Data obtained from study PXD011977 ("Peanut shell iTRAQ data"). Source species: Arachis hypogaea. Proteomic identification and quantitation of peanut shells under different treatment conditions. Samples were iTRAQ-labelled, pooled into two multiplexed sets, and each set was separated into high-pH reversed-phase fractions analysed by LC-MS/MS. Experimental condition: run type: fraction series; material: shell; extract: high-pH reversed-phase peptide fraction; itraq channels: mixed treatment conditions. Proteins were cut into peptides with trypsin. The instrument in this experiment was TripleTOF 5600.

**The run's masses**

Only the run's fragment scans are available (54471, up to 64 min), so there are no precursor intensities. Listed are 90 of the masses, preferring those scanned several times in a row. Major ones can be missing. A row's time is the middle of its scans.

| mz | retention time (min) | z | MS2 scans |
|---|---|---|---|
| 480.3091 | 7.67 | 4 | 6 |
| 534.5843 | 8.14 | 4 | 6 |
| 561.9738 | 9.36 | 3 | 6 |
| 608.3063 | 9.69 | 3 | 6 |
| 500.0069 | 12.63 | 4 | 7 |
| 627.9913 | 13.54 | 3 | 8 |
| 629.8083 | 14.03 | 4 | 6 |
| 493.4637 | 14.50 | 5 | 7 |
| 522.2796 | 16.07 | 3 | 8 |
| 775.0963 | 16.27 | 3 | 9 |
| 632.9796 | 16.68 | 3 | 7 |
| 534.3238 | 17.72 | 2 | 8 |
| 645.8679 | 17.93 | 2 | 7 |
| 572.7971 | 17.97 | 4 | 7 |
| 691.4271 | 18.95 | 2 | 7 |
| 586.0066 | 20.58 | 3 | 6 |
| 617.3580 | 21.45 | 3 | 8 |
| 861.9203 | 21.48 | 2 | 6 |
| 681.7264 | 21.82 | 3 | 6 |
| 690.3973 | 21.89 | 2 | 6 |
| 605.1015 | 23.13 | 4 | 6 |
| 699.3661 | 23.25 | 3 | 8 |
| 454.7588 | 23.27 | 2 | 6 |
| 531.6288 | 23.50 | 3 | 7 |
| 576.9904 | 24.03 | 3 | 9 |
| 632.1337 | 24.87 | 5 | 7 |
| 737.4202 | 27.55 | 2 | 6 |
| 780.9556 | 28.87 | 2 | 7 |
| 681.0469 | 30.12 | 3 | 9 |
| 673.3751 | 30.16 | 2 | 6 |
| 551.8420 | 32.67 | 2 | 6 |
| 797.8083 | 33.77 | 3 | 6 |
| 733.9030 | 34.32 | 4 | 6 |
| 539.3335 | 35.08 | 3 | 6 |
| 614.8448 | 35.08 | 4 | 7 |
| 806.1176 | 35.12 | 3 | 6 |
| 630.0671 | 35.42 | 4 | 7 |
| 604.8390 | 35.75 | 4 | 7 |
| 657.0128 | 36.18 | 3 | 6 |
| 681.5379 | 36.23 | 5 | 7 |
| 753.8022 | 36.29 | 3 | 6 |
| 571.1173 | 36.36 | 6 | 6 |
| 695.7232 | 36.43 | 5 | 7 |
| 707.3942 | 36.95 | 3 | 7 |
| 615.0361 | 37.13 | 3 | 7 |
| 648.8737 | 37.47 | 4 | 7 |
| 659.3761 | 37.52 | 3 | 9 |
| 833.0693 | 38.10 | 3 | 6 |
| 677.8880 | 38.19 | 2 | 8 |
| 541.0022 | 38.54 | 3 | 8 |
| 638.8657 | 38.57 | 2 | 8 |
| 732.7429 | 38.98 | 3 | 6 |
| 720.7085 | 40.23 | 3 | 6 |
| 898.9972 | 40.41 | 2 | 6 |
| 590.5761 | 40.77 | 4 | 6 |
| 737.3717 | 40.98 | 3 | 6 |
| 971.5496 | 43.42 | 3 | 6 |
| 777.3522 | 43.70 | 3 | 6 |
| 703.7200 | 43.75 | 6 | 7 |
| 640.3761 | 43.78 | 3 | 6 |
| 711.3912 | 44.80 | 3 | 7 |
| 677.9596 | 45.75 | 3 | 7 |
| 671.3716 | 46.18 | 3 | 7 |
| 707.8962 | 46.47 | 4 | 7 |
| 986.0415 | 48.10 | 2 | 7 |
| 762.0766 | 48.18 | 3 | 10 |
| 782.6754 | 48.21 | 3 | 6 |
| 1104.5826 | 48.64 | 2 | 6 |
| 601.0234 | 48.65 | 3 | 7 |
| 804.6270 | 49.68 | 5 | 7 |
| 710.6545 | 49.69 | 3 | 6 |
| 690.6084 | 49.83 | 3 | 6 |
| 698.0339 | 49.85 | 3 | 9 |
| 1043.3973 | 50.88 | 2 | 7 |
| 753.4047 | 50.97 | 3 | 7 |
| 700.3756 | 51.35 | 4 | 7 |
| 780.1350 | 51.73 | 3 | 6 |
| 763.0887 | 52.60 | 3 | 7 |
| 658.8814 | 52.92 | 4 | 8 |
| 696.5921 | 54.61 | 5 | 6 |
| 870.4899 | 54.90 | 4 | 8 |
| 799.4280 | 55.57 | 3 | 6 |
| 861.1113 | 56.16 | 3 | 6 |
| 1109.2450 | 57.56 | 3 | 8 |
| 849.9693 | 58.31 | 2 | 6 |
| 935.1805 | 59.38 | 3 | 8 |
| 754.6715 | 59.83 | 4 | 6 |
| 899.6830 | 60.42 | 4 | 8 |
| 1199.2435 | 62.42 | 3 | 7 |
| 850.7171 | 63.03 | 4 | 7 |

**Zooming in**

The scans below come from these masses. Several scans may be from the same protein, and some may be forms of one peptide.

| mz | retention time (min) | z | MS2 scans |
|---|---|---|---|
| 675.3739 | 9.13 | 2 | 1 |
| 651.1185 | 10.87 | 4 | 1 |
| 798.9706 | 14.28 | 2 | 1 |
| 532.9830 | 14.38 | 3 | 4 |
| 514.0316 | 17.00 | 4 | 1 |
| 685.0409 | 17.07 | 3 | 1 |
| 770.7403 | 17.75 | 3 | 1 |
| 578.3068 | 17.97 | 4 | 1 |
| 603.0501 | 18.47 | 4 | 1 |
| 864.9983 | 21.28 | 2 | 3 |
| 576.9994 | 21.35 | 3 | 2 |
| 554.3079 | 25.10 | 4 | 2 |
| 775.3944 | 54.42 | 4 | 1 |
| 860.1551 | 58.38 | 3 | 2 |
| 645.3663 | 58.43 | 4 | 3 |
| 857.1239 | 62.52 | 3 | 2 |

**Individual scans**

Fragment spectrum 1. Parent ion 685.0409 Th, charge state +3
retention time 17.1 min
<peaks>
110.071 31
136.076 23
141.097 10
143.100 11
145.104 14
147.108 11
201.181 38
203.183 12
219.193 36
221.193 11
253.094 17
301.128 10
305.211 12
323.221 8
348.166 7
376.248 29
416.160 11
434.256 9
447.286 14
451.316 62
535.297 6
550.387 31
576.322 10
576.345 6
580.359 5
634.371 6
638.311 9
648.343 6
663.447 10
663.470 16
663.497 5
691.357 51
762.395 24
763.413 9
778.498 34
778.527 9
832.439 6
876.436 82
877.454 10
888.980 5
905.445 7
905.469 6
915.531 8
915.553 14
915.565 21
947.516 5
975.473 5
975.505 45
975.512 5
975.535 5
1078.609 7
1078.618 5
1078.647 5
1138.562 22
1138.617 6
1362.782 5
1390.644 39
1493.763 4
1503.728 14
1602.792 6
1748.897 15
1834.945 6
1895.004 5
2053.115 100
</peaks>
Proposed sequence: [iTRAQ8plex]-AAEDANVYHDLVK[iTRAQ8plex] 0.99
Fragment annotation:
2053.115 precursor
876.436 b6
451.316 y1
691.357 b4
975.505 b7
1390.644 b10
778.498 y4
550.387 y2
110.071 immonium H
376.248 b1
762.395 b5
136.076 immonium Y
1138.562 b8
253.094 int HD
663.470 y3
447.286 b2
915.553 y5
1503.728 b11
305.211 intact tag
301.128 int YH
576.322 b3
638.311 b9²⁺
1602.792 b12
1078.618 y6
1362.782 y9

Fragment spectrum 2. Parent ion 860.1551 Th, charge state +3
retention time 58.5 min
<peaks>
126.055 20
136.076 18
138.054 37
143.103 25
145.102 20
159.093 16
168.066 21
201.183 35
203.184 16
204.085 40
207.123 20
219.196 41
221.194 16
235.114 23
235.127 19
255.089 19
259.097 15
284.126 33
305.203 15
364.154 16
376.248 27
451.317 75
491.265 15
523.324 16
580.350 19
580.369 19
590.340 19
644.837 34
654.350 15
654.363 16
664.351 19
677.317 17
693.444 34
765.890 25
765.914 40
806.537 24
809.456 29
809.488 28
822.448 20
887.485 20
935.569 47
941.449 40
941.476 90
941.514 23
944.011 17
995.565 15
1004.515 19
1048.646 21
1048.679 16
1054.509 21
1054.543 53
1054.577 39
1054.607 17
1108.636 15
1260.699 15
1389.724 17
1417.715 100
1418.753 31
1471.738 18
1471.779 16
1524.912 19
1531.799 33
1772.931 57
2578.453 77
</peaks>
Proposed sequence: [iTRAQ8plex]-AFMTADLPHELIELLEK[iTRAQ8plex] 0.99
Fragment annotation:
1417.715 b10
941.476 b6
2578.453 precursor
451.317 y1
1772.931 b13
1054.543 b7
935.569 y5
644.837 b9²⁺
693.444 y3
376.248 b1
765.890 b11²⁺
806.537 y4
1048.646 y6
822.448 b12²⁺
580.369 y2
1524.912 y10
1389.724 a10
654.363 b3
523.324 b2

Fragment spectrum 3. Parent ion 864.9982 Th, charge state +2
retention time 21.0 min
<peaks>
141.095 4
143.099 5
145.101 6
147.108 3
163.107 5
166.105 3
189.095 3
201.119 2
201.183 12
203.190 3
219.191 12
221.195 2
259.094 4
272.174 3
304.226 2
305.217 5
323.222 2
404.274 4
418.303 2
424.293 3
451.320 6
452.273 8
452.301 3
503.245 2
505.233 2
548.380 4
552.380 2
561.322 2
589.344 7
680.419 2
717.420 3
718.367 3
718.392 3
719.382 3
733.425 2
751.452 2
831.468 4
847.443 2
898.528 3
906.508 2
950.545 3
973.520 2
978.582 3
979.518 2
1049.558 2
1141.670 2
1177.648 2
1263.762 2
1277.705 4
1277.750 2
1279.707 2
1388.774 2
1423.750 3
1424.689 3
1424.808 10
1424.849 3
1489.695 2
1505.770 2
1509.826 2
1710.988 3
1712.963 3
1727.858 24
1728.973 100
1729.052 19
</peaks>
Proposed sequence: [iTRAQ8plex]-FHELFAQTK[iTRAQ8plex] 0.90
Fragment annotation:
1728.973 precursor
452.273 b1
589.344 b2
451.320 y1
1277.705 y8
831.468 b4
898.528 y5
718.392 b3
424.293 a1
1177.648 b7
1049.558 b6
680.419 y3
751.452 y4

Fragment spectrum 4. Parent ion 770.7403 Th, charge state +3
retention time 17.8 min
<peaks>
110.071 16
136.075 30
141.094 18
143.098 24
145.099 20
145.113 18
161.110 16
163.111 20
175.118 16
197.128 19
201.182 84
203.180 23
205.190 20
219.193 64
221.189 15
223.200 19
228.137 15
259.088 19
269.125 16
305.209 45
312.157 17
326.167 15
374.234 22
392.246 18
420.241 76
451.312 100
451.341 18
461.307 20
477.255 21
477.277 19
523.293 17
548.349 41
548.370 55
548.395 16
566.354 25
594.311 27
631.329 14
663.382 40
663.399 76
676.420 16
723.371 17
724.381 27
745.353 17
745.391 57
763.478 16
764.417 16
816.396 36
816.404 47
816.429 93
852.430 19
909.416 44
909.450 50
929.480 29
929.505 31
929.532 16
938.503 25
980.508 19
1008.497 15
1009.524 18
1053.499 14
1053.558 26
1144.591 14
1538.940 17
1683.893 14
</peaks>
Proposed sequence: [iTRAQ8plex]-N[Deamidated]GPGNALTNLDSSTPDK[iTRAQ8plex] 0.99
Fragment annotation:
451.312 y1
663.399 y3
420.241 b1
745.391 b5
816.404 b6
929.505 b7
566.354 y2
938.503 y6
477.255 b2
392.246 a1
269.125 int PGN
1144.591 b9
631.329 b4

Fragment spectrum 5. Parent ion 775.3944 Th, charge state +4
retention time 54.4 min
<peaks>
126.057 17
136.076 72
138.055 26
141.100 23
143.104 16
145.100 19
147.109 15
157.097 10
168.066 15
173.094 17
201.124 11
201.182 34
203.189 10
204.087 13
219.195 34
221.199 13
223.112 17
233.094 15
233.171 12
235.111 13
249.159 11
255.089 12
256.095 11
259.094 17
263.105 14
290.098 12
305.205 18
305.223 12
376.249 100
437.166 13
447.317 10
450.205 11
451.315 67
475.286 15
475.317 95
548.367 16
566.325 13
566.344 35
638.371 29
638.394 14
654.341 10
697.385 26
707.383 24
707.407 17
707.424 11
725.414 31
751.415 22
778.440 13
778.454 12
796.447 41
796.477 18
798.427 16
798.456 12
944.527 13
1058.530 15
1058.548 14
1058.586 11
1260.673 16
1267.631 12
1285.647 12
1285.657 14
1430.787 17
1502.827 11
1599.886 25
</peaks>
Proposed sequence: [iTRAQ8plex]-AVYSAFDGTSYLFSSDITATMDK[iTRAQ8plex] 0.99
Fragment annotation:
376.249 b1
475.317 b2
136.076 immonium Y
451.315 y1
796.447 b5
566.344 y2
725.414 b4
638.371 b3
697.385 y3
707.407 b4-H2O
173.094 int TA
798.427 y4
233.094 int TM
1285.657 y9
1058.548 b7
437.166 int FSSD
778.440 b5-H2O
1267.631 y9-H2O
1285.647 b10-H2O
290.098 int SSD
447.317 a2

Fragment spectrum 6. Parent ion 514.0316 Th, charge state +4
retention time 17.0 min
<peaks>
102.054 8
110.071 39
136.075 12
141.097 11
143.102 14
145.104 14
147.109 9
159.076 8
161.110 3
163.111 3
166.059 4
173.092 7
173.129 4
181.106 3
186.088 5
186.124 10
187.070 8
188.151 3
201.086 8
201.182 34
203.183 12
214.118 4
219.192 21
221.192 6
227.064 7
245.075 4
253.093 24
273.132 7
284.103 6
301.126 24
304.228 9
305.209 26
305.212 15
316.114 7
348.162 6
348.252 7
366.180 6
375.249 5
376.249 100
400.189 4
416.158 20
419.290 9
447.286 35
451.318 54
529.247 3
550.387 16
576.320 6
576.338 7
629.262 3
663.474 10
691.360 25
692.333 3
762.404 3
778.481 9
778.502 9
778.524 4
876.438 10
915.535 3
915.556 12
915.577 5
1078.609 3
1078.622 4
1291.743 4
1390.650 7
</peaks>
The same neutral mass as scan 1, at another charge and at about the same time. Shared peaks include that scan's b6, b10, y1, y2, y3, y4, y5 and y6.
Proposed sequence: [iTRAQ8plex]-AAEDANVYHDLVK[iTRAQ8plex] 0.99
Fragment annotation:
376.249 b1
451.318 y1
110.071 immonium H
447.286 b2
691.360 b4
253.093 int HD
416.158 int YHD
550.387 y2
305.212 intact tag
915.556 y5
136.075 immonium Y
876.438 b6
663.474 y3
186.124 int NV-CO
419.290 a2
778.502 y4
102.054 immonium E
159.076 int DA-CO
201.086 int AE
187.070 int DA
173.092 int AE-CO
1390.650 b10
576.338 b3
348.252 a1
316.114 int AED
366.180 int HDL
186.088 int AN
214.118 int NV
245.075 int ED
1078.622 y6
1291.743 y8
762.404 b5

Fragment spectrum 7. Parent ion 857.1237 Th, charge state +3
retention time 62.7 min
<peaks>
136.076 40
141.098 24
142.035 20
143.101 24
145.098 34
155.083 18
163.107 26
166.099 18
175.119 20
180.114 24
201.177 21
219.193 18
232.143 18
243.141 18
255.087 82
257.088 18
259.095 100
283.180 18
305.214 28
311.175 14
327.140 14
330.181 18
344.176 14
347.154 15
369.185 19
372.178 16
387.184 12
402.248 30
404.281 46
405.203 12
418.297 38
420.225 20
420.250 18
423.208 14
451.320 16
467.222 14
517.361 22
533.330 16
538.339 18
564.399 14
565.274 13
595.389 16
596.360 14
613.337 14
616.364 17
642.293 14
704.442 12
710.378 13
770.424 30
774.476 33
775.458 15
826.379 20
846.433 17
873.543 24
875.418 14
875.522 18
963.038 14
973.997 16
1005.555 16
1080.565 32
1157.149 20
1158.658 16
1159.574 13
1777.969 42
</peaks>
Proposed sequence: none found

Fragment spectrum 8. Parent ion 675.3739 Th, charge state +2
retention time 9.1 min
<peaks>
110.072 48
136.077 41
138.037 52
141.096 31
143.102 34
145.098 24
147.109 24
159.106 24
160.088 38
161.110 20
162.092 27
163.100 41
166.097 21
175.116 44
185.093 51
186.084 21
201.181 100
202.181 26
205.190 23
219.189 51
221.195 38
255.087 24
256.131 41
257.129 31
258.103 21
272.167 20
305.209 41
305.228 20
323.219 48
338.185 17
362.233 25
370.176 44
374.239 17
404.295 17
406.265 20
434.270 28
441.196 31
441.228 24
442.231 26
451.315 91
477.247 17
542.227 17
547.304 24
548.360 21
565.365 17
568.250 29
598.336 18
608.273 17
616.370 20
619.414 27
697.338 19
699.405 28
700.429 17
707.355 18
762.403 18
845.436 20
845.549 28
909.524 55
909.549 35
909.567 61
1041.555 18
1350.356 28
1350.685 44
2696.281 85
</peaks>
Proposed sequence: [Acetyl]-AAANAPITM[Oxidation]K[iTRAQ8plex] 0.90
Fragment annotation:
451.315 y1
185.093 b2
370.176 b4
256.131 b3
909.549 y5
845.549 y5-CH4SO
699.405 y3

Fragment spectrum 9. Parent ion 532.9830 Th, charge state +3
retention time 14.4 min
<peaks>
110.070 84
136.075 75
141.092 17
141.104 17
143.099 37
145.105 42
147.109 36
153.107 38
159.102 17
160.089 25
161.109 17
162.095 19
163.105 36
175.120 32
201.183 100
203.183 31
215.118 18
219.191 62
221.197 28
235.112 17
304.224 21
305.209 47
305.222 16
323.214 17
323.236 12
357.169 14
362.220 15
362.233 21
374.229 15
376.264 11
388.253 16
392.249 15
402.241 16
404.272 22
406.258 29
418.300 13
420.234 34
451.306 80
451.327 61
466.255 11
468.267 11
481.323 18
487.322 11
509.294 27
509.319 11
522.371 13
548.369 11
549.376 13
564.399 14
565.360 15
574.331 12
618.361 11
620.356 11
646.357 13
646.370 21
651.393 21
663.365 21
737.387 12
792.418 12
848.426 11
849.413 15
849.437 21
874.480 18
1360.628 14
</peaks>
Proposed sequence: [iTRAQ8plex]-TVDNDLALK[iTRAQ8plex] 0.90
Fragment annotation:
451.327 y1
406.258 b1
849.437 b5
564.399 y2
487.322 b2-H2O
620.356 b3

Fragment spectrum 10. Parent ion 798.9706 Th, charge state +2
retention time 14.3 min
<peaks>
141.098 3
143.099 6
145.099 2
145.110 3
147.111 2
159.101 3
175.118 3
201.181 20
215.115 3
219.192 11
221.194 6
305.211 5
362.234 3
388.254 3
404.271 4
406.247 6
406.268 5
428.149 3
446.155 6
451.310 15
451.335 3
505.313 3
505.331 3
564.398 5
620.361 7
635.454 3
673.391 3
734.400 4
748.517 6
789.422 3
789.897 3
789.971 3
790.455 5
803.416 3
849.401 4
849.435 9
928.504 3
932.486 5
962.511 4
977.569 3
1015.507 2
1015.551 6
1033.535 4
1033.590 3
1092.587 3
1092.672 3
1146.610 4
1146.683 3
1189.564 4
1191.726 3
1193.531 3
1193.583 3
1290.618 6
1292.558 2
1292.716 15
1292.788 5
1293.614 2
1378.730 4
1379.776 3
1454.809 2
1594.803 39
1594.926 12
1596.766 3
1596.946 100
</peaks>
Same neutral mass as scan 9, in a different charge state and at about the same time. Shared peaks include that scan's b1, b3, b5 and y2.
Proposed sequence: [iTRAQ8plex]-TVDNDLALK[iTRAQ8plex] 0.99
Fragment annotation:
1596.946 precursor
451.310 y1
849.435 b5
620.361 b3
748.517 y4
1015.551 b7-H2O
564.398 y2
790.455 precursor-NH3²⁺
406.268 b1
305.211 intact tag
1033.535 b7
1146.610 b8
962.511 b6
734.400 b4
505.331 b2
789.971 precursor-H2O²⁺

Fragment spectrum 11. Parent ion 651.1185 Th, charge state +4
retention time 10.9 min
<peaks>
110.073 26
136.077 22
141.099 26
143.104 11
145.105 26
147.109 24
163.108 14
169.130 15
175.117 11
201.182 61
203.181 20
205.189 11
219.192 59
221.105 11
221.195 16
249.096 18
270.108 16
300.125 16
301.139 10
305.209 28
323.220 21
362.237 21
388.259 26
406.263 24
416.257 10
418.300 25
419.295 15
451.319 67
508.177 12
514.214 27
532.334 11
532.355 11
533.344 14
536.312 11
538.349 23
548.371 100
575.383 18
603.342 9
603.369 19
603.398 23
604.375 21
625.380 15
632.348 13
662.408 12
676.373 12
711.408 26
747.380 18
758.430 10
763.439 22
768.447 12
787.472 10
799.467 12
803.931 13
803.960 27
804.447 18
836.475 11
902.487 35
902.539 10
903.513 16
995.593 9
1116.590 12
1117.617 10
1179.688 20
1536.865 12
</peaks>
Proposed sequence: [iTRAQ8plex]-TPEDK[iTRAQ8plex]LENAPVSSSSK[iTRAQ8plex] 0.99
Fragment annotation:
451.319 y1
803.960 b9²⁺
711.408 b7²⁺
406.263 b1
538.349 y2
1179.688 b5
747.380 b4
625.380 y3
632.348 b3

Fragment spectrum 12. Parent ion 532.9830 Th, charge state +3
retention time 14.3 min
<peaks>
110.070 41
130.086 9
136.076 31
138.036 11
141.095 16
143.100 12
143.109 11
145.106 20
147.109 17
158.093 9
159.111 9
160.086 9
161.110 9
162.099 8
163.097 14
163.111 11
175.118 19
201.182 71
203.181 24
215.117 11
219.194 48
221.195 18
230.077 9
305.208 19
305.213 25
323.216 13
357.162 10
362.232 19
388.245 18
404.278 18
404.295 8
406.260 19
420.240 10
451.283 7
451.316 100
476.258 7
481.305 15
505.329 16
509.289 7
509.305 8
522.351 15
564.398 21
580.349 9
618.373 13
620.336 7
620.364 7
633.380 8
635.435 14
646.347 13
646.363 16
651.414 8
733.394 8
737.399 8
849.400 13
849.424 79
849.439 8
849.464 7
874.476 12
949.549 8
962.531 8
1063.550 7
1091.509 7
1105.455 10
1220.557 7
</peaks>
The same precursor as scan 9 and at about the same time. Shared peaks include that scan's b1, b3, b5, y1 and y2.
Proposed sequence: [iTRAQ8plex]-TVDNDLALK[iTRAQ8plex] 0.99
Fragment annotation:
451.316 y1
849.424 b5
305.213 intact tag
564.398 y2
406.260 b1
505.329 b2
635.435 y3
620.364 b3

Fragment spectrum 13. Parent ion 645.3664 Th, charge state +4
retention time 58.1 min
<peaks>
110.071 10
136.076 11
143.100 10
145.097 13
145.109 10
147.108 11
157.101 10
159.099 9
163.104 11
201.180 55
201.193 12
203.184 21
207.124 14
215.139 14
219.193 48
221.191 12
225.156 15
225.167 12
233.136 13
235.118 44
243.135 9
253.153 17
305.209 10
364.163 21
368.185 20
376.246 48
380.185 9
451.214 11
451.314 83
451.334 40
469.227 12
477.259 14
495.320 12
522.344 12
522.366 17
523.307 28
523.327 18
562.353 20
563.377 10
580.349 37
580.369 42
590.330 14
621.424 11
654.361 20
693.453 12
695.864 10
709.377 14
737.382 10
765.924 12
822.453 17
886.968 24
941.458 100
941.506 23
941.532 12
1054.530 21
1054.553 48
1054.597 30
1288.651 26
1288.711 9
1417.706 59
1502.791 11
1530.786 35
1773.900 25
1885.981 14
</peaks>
The same neutral mass as scan 2, in a different charge state and at about the same time. The peaks in common include that scan's b3, b6, b7, b10, b12²⁺, y1, y2 and y3.
Proposed sequence: [iTRAQ8plex]-AFMTADLPHELIELLEK[iTRAQ8plex] 0.99
Fragment annotation:
941.458 b6
451.314 y1
1417.706 b10
376.246 b1
1054.553 b7
235.118 int PH
580.369 y2
1530.786 b11
1288.651 b9
886.968 b13²⁺
364.163 int PHE
654.361 b3
562.353 y2-H2O
523.327 b2
822.453 b12²⁺
215.139 int EL-CO
1885.981 b14
207.124 int PH-CO
590.330 int PHELI
495.320 a2
693.453 y3
1502.791 a11
737.382 b4-H2O
110.071 immonium H
243.135 int EL

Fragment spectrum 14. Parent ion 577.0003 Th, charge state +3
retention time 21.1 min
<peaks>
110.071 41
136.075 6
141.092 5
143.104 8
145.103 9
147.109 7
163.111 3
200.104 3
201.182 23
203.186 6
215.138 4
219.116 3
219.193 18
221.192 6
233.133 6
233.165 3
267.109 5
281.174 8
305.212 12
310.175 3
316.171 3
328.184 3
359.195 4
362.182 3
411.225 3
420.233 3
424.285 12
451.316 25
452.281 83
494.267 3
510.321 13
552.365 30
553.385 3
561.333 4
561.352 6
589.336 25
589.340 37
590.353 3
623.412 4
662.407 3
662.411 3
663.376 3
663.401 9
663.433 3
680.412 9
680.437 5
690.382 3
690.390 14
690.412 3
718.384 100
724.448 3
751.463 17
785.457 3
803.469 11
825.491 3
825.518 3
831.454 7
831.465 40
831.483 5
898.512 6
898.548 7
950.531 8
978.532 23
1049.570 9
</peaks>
The same neutral mass as scan 3, in a different charge state and at about the same time. The peaks in common include scan 3's b1, b2, b3, b4, b6, y1 and y4.
Proposed sequence: [iTRAQ8plex]-FHELFAQTK[iTRAQ8plex] 0.99
Fragment annotation:
718.384 b3
452.281 b1
110.071 immonium H
831.465 b4
589.340 b2
552.365 y2
451.316 y1
978.532 b5
751.463 y4
690.390 a3
305.212 intact tag
424.285 a1
803.469 a4
663.401 y3-NH3
1049.570 b6
561.352 a2
267.109 int HE
662.411 y3-H2O
200.104 int AQ

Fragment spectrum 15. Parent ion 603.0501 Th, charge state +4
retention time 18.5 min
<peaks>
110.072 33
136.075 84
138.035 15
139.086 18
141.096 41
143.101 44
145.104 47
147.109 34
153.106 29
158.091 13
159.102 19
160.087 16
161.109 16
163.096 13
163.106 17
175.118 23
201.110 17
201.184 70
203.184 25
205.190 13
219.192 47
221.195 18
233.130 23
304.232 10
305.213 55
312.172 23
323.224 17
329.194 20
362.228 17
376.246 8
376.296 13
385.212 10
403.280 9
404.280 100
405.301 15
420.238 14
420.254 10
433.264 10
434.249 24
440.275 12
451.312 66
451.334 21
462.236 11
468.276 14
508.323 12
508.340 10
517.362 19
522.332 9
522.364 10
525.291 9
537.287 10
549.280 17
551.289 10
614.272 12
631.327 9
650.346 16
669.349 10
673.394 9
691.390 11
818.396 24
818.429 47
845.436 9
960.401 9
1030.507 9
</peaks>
Proposed sequence: [iTRAQ8plex]-VPMTNMNMRPDPATGYPGR 0.90
Fragment annotation:
404.280 b1
136.075 immonium Y
305.213 intact tag
818.429 y8
175.118 y1
312.172 y3-NH3
329.194 y3
549.280 y5
158.091 y1-NH3
1030.507 y10

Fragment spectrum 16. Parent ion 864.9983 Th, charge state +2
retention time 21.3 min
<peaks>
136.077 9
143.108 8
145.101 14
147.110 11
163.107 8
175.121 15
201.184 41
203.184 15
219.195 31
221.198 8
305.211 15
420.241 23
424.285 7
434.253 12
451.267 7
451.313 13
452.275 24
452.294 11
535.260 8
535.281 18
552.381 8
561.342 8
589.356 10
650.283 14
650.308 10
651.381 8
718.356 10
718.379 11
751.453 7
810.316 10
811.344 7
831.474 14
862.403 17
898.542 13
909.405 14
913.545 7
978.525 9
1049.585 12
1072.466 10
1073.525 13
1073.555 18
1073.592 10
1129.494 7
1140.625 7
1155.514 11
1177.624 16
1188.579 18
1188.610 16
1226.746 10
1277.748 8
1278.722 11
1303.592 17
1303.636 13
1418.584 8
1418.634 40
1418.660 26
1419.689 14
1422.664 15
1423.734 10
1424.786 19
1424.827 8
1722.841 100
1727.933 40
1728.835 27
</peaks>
The same precursor as scan 3 and at about the same time. Shared peaks include that scan's b1, b3, b4, b7, y1, y4 and y5.
Proposed sequence: [iTRAQ8plex]-FHELFAQTK[iTRAQ8plex] 0.90
Fragment annotation:
452.275 b1
1177.624 b7
305.211 intact tag
831.474 b4
451.313 y1
898.542 y5
1049.585 b6
718.379 b3
978.525 b5
561.342 a2
424.285 a1
751.453 y4

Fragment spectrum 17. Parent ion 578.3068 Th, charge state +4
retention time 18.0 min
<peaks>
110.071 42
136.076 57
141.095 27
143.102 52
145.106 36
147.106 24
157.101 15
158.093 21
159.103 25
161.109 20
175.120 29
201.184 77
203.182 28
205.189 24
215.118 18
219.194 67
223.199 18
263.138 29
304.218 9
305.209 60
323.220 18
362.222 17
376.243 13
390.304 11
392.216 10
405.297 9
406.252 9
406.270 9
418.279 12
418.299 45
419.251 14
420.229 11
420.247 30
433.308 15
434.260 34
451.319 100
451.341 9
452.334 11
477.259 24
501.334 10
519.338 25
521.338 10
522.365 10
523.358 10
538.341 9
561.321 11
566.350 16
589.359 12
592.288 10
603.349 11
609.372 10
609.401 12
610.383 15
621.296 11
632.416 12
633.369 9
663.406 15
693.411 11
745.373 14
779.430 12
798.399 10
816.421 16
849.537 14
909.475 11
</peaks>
Same neutral mass as scan 4, in a different charge state and at about the same time. Shared peaks include that scan's b1, b2, b5, b6, y1, y2 and y3.
Proposed sequence: [iTRAQ8plex]-N[Deamidated]GPGNALTNLDSSTPDK[iTRAQ8plex] 0.85
Fragment annotation:
451.319 y1
420.247 b1
477.259 b2
566.350 y2
816.421 b6
433.308 y1-H2O
663.406 y3
745.373 b5
798.399 b6-H2O

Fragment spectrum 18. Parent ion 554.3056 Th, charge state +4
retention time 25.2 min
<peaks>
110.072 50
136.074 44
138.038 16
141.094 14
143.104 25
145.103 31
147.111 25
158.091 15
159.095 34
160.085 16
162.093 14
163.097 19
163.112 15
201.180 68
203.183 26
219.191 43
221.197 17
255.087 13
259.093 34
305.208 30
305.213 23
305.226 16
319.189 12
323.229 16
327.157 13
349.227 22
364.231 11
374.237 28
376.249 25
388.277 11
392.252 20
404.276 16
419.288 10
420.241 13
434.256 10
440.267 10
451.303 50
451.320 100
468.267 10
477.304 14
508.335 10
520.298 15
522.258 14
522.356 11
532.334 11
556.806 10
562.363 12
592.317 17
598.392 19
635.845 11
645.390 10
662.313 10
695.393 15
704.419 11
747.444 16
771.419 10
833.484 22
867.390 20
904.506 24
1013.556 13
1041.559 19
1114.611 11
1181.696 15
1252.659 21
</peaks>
Proposed sequence: [iTRAQ8plex]-SQALEAHAASFAQFK[iTRAQ8plex] 0.99
Fragment annotation:
451.320 y1
110.072 immonium H
904.506 b6
305.213 intact tag
1252.659 b10-H2O
392.252 b1
1041.559 b7
598.392 y2
592.317 b9²⁺
520.298 b2
1013.556 y6-H2O
635.845 b10²⁺
704.419 b4
556.806 b8²⁺

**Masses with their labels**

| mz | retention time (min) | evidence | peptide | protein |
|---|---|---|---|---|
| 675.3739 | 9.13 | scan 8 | [Acetyl]-AAANAPITM[Oxidation]K[iTRAQ8plex] | Clathrin heavy chain (A0A445C5B9) |
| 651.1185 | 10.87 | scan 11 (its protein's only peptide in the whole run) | [iTRAQ8plex]-TPEDK[iTRAQ8plex]LENAPVSSSSK[iTRAQ8plex] | Uncharacterized protein (A0A445CRU3) (rests on one peptide) |
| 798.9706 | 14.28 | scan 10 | [iTRAQ8plex]-TVDNDLALK[iTRAQ8plex] | Clathrin heavy chain (A0A445C5B9) |
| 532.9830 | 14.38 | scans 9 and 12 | [iTRAQ8plex]-TVDNDLALK[iTRAQ8plex] | Clathrin heavy chain (A0A445C5B9) |
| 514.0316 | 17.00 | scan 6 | [iTRAQ8plex]-AAEDANVYHDLVK[iTRAQ8plex] | Clathrin heavy chain (A0A445C5B9) |
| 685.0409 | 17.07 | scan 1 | [iTRAQ8plex]-AAEDANVYHDLVK[iTRAQ8plex] | Clathrin heavy chain (A0A445C5B9) |
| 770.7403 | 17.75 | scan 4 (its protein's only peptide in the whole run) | [iTRAQ8plex]-N[Deamidated]GPGNALTNLDSSTPDK[iTRAQ8plex] | Peroxidase (A0A444ZDN9) (rests on one peptide) |
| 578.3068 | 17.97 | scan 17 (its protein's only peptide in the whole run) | [iTRAQ8plex]-N[Deamidated]GPGNALTNLDSSTPDK[iTRAQ8plex] | Peroxidase (A0A444ZDN9) (rests on one peptide) |
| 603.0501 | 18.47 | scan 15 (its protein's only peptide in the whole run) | [iTRAQ8plex]-VPMTNMNMRPDPATGYPGR | Fibronectin type III-like domain-containing protein (A0A444ZTH0) (rests on one peptide) |
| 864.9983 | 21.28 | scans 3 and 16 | [iTRAQ8plex]-FHELFAQTK[iTRAQ8plex] | Clathrin heavy chain (A0A445C5B9) |
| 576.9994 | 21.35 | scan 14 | [iTRAQ8plex]-FHELFAQTK[iTRAQ8plex] | Clathrin heavy chain (A0A445C5B9) |
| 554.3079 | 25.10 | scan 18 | [iTRAQ8plex]-SQALEAHAASFAQFK[iTRAQ8plex] | Clathrin heavy chain (A0A445C5B9) |
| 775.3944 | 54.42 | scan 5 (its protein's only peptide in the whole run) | [iTRAQ8plex]-AVYSAFDGTSYLFSSDITATMDK[iTRAQ8plex] | UspA domain-containing protein (A0A445BKW2) (rests on one peptide) |
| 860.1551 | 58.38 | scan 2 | [iTRAQ8plex]-AFMTADLPHELIELLEK[iTRAQ8plex] | Clathrin heavy chain (A0A445C5B9) |
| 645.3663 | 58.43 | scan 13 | [iTRAQ8plex]-AFMTADLPHELIELLEK[iTRAQ8plex] | Clathrin heavy chain (A0A445C5B9) |
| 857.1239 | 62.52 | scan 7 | unknown | - |

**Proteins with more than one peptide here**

- Scans 1, 2, 3, 6, 8, 9, 10, 12, 13, 14, 16 and 18: 6 peptides of Clathrin heavy chain (Ahy_A07g031850, A0A445C5B9). These scans cover residues 2-11, 201-215, 381-389, 482-490, 1008-1024 and 1157-1169 of its 1708 residues.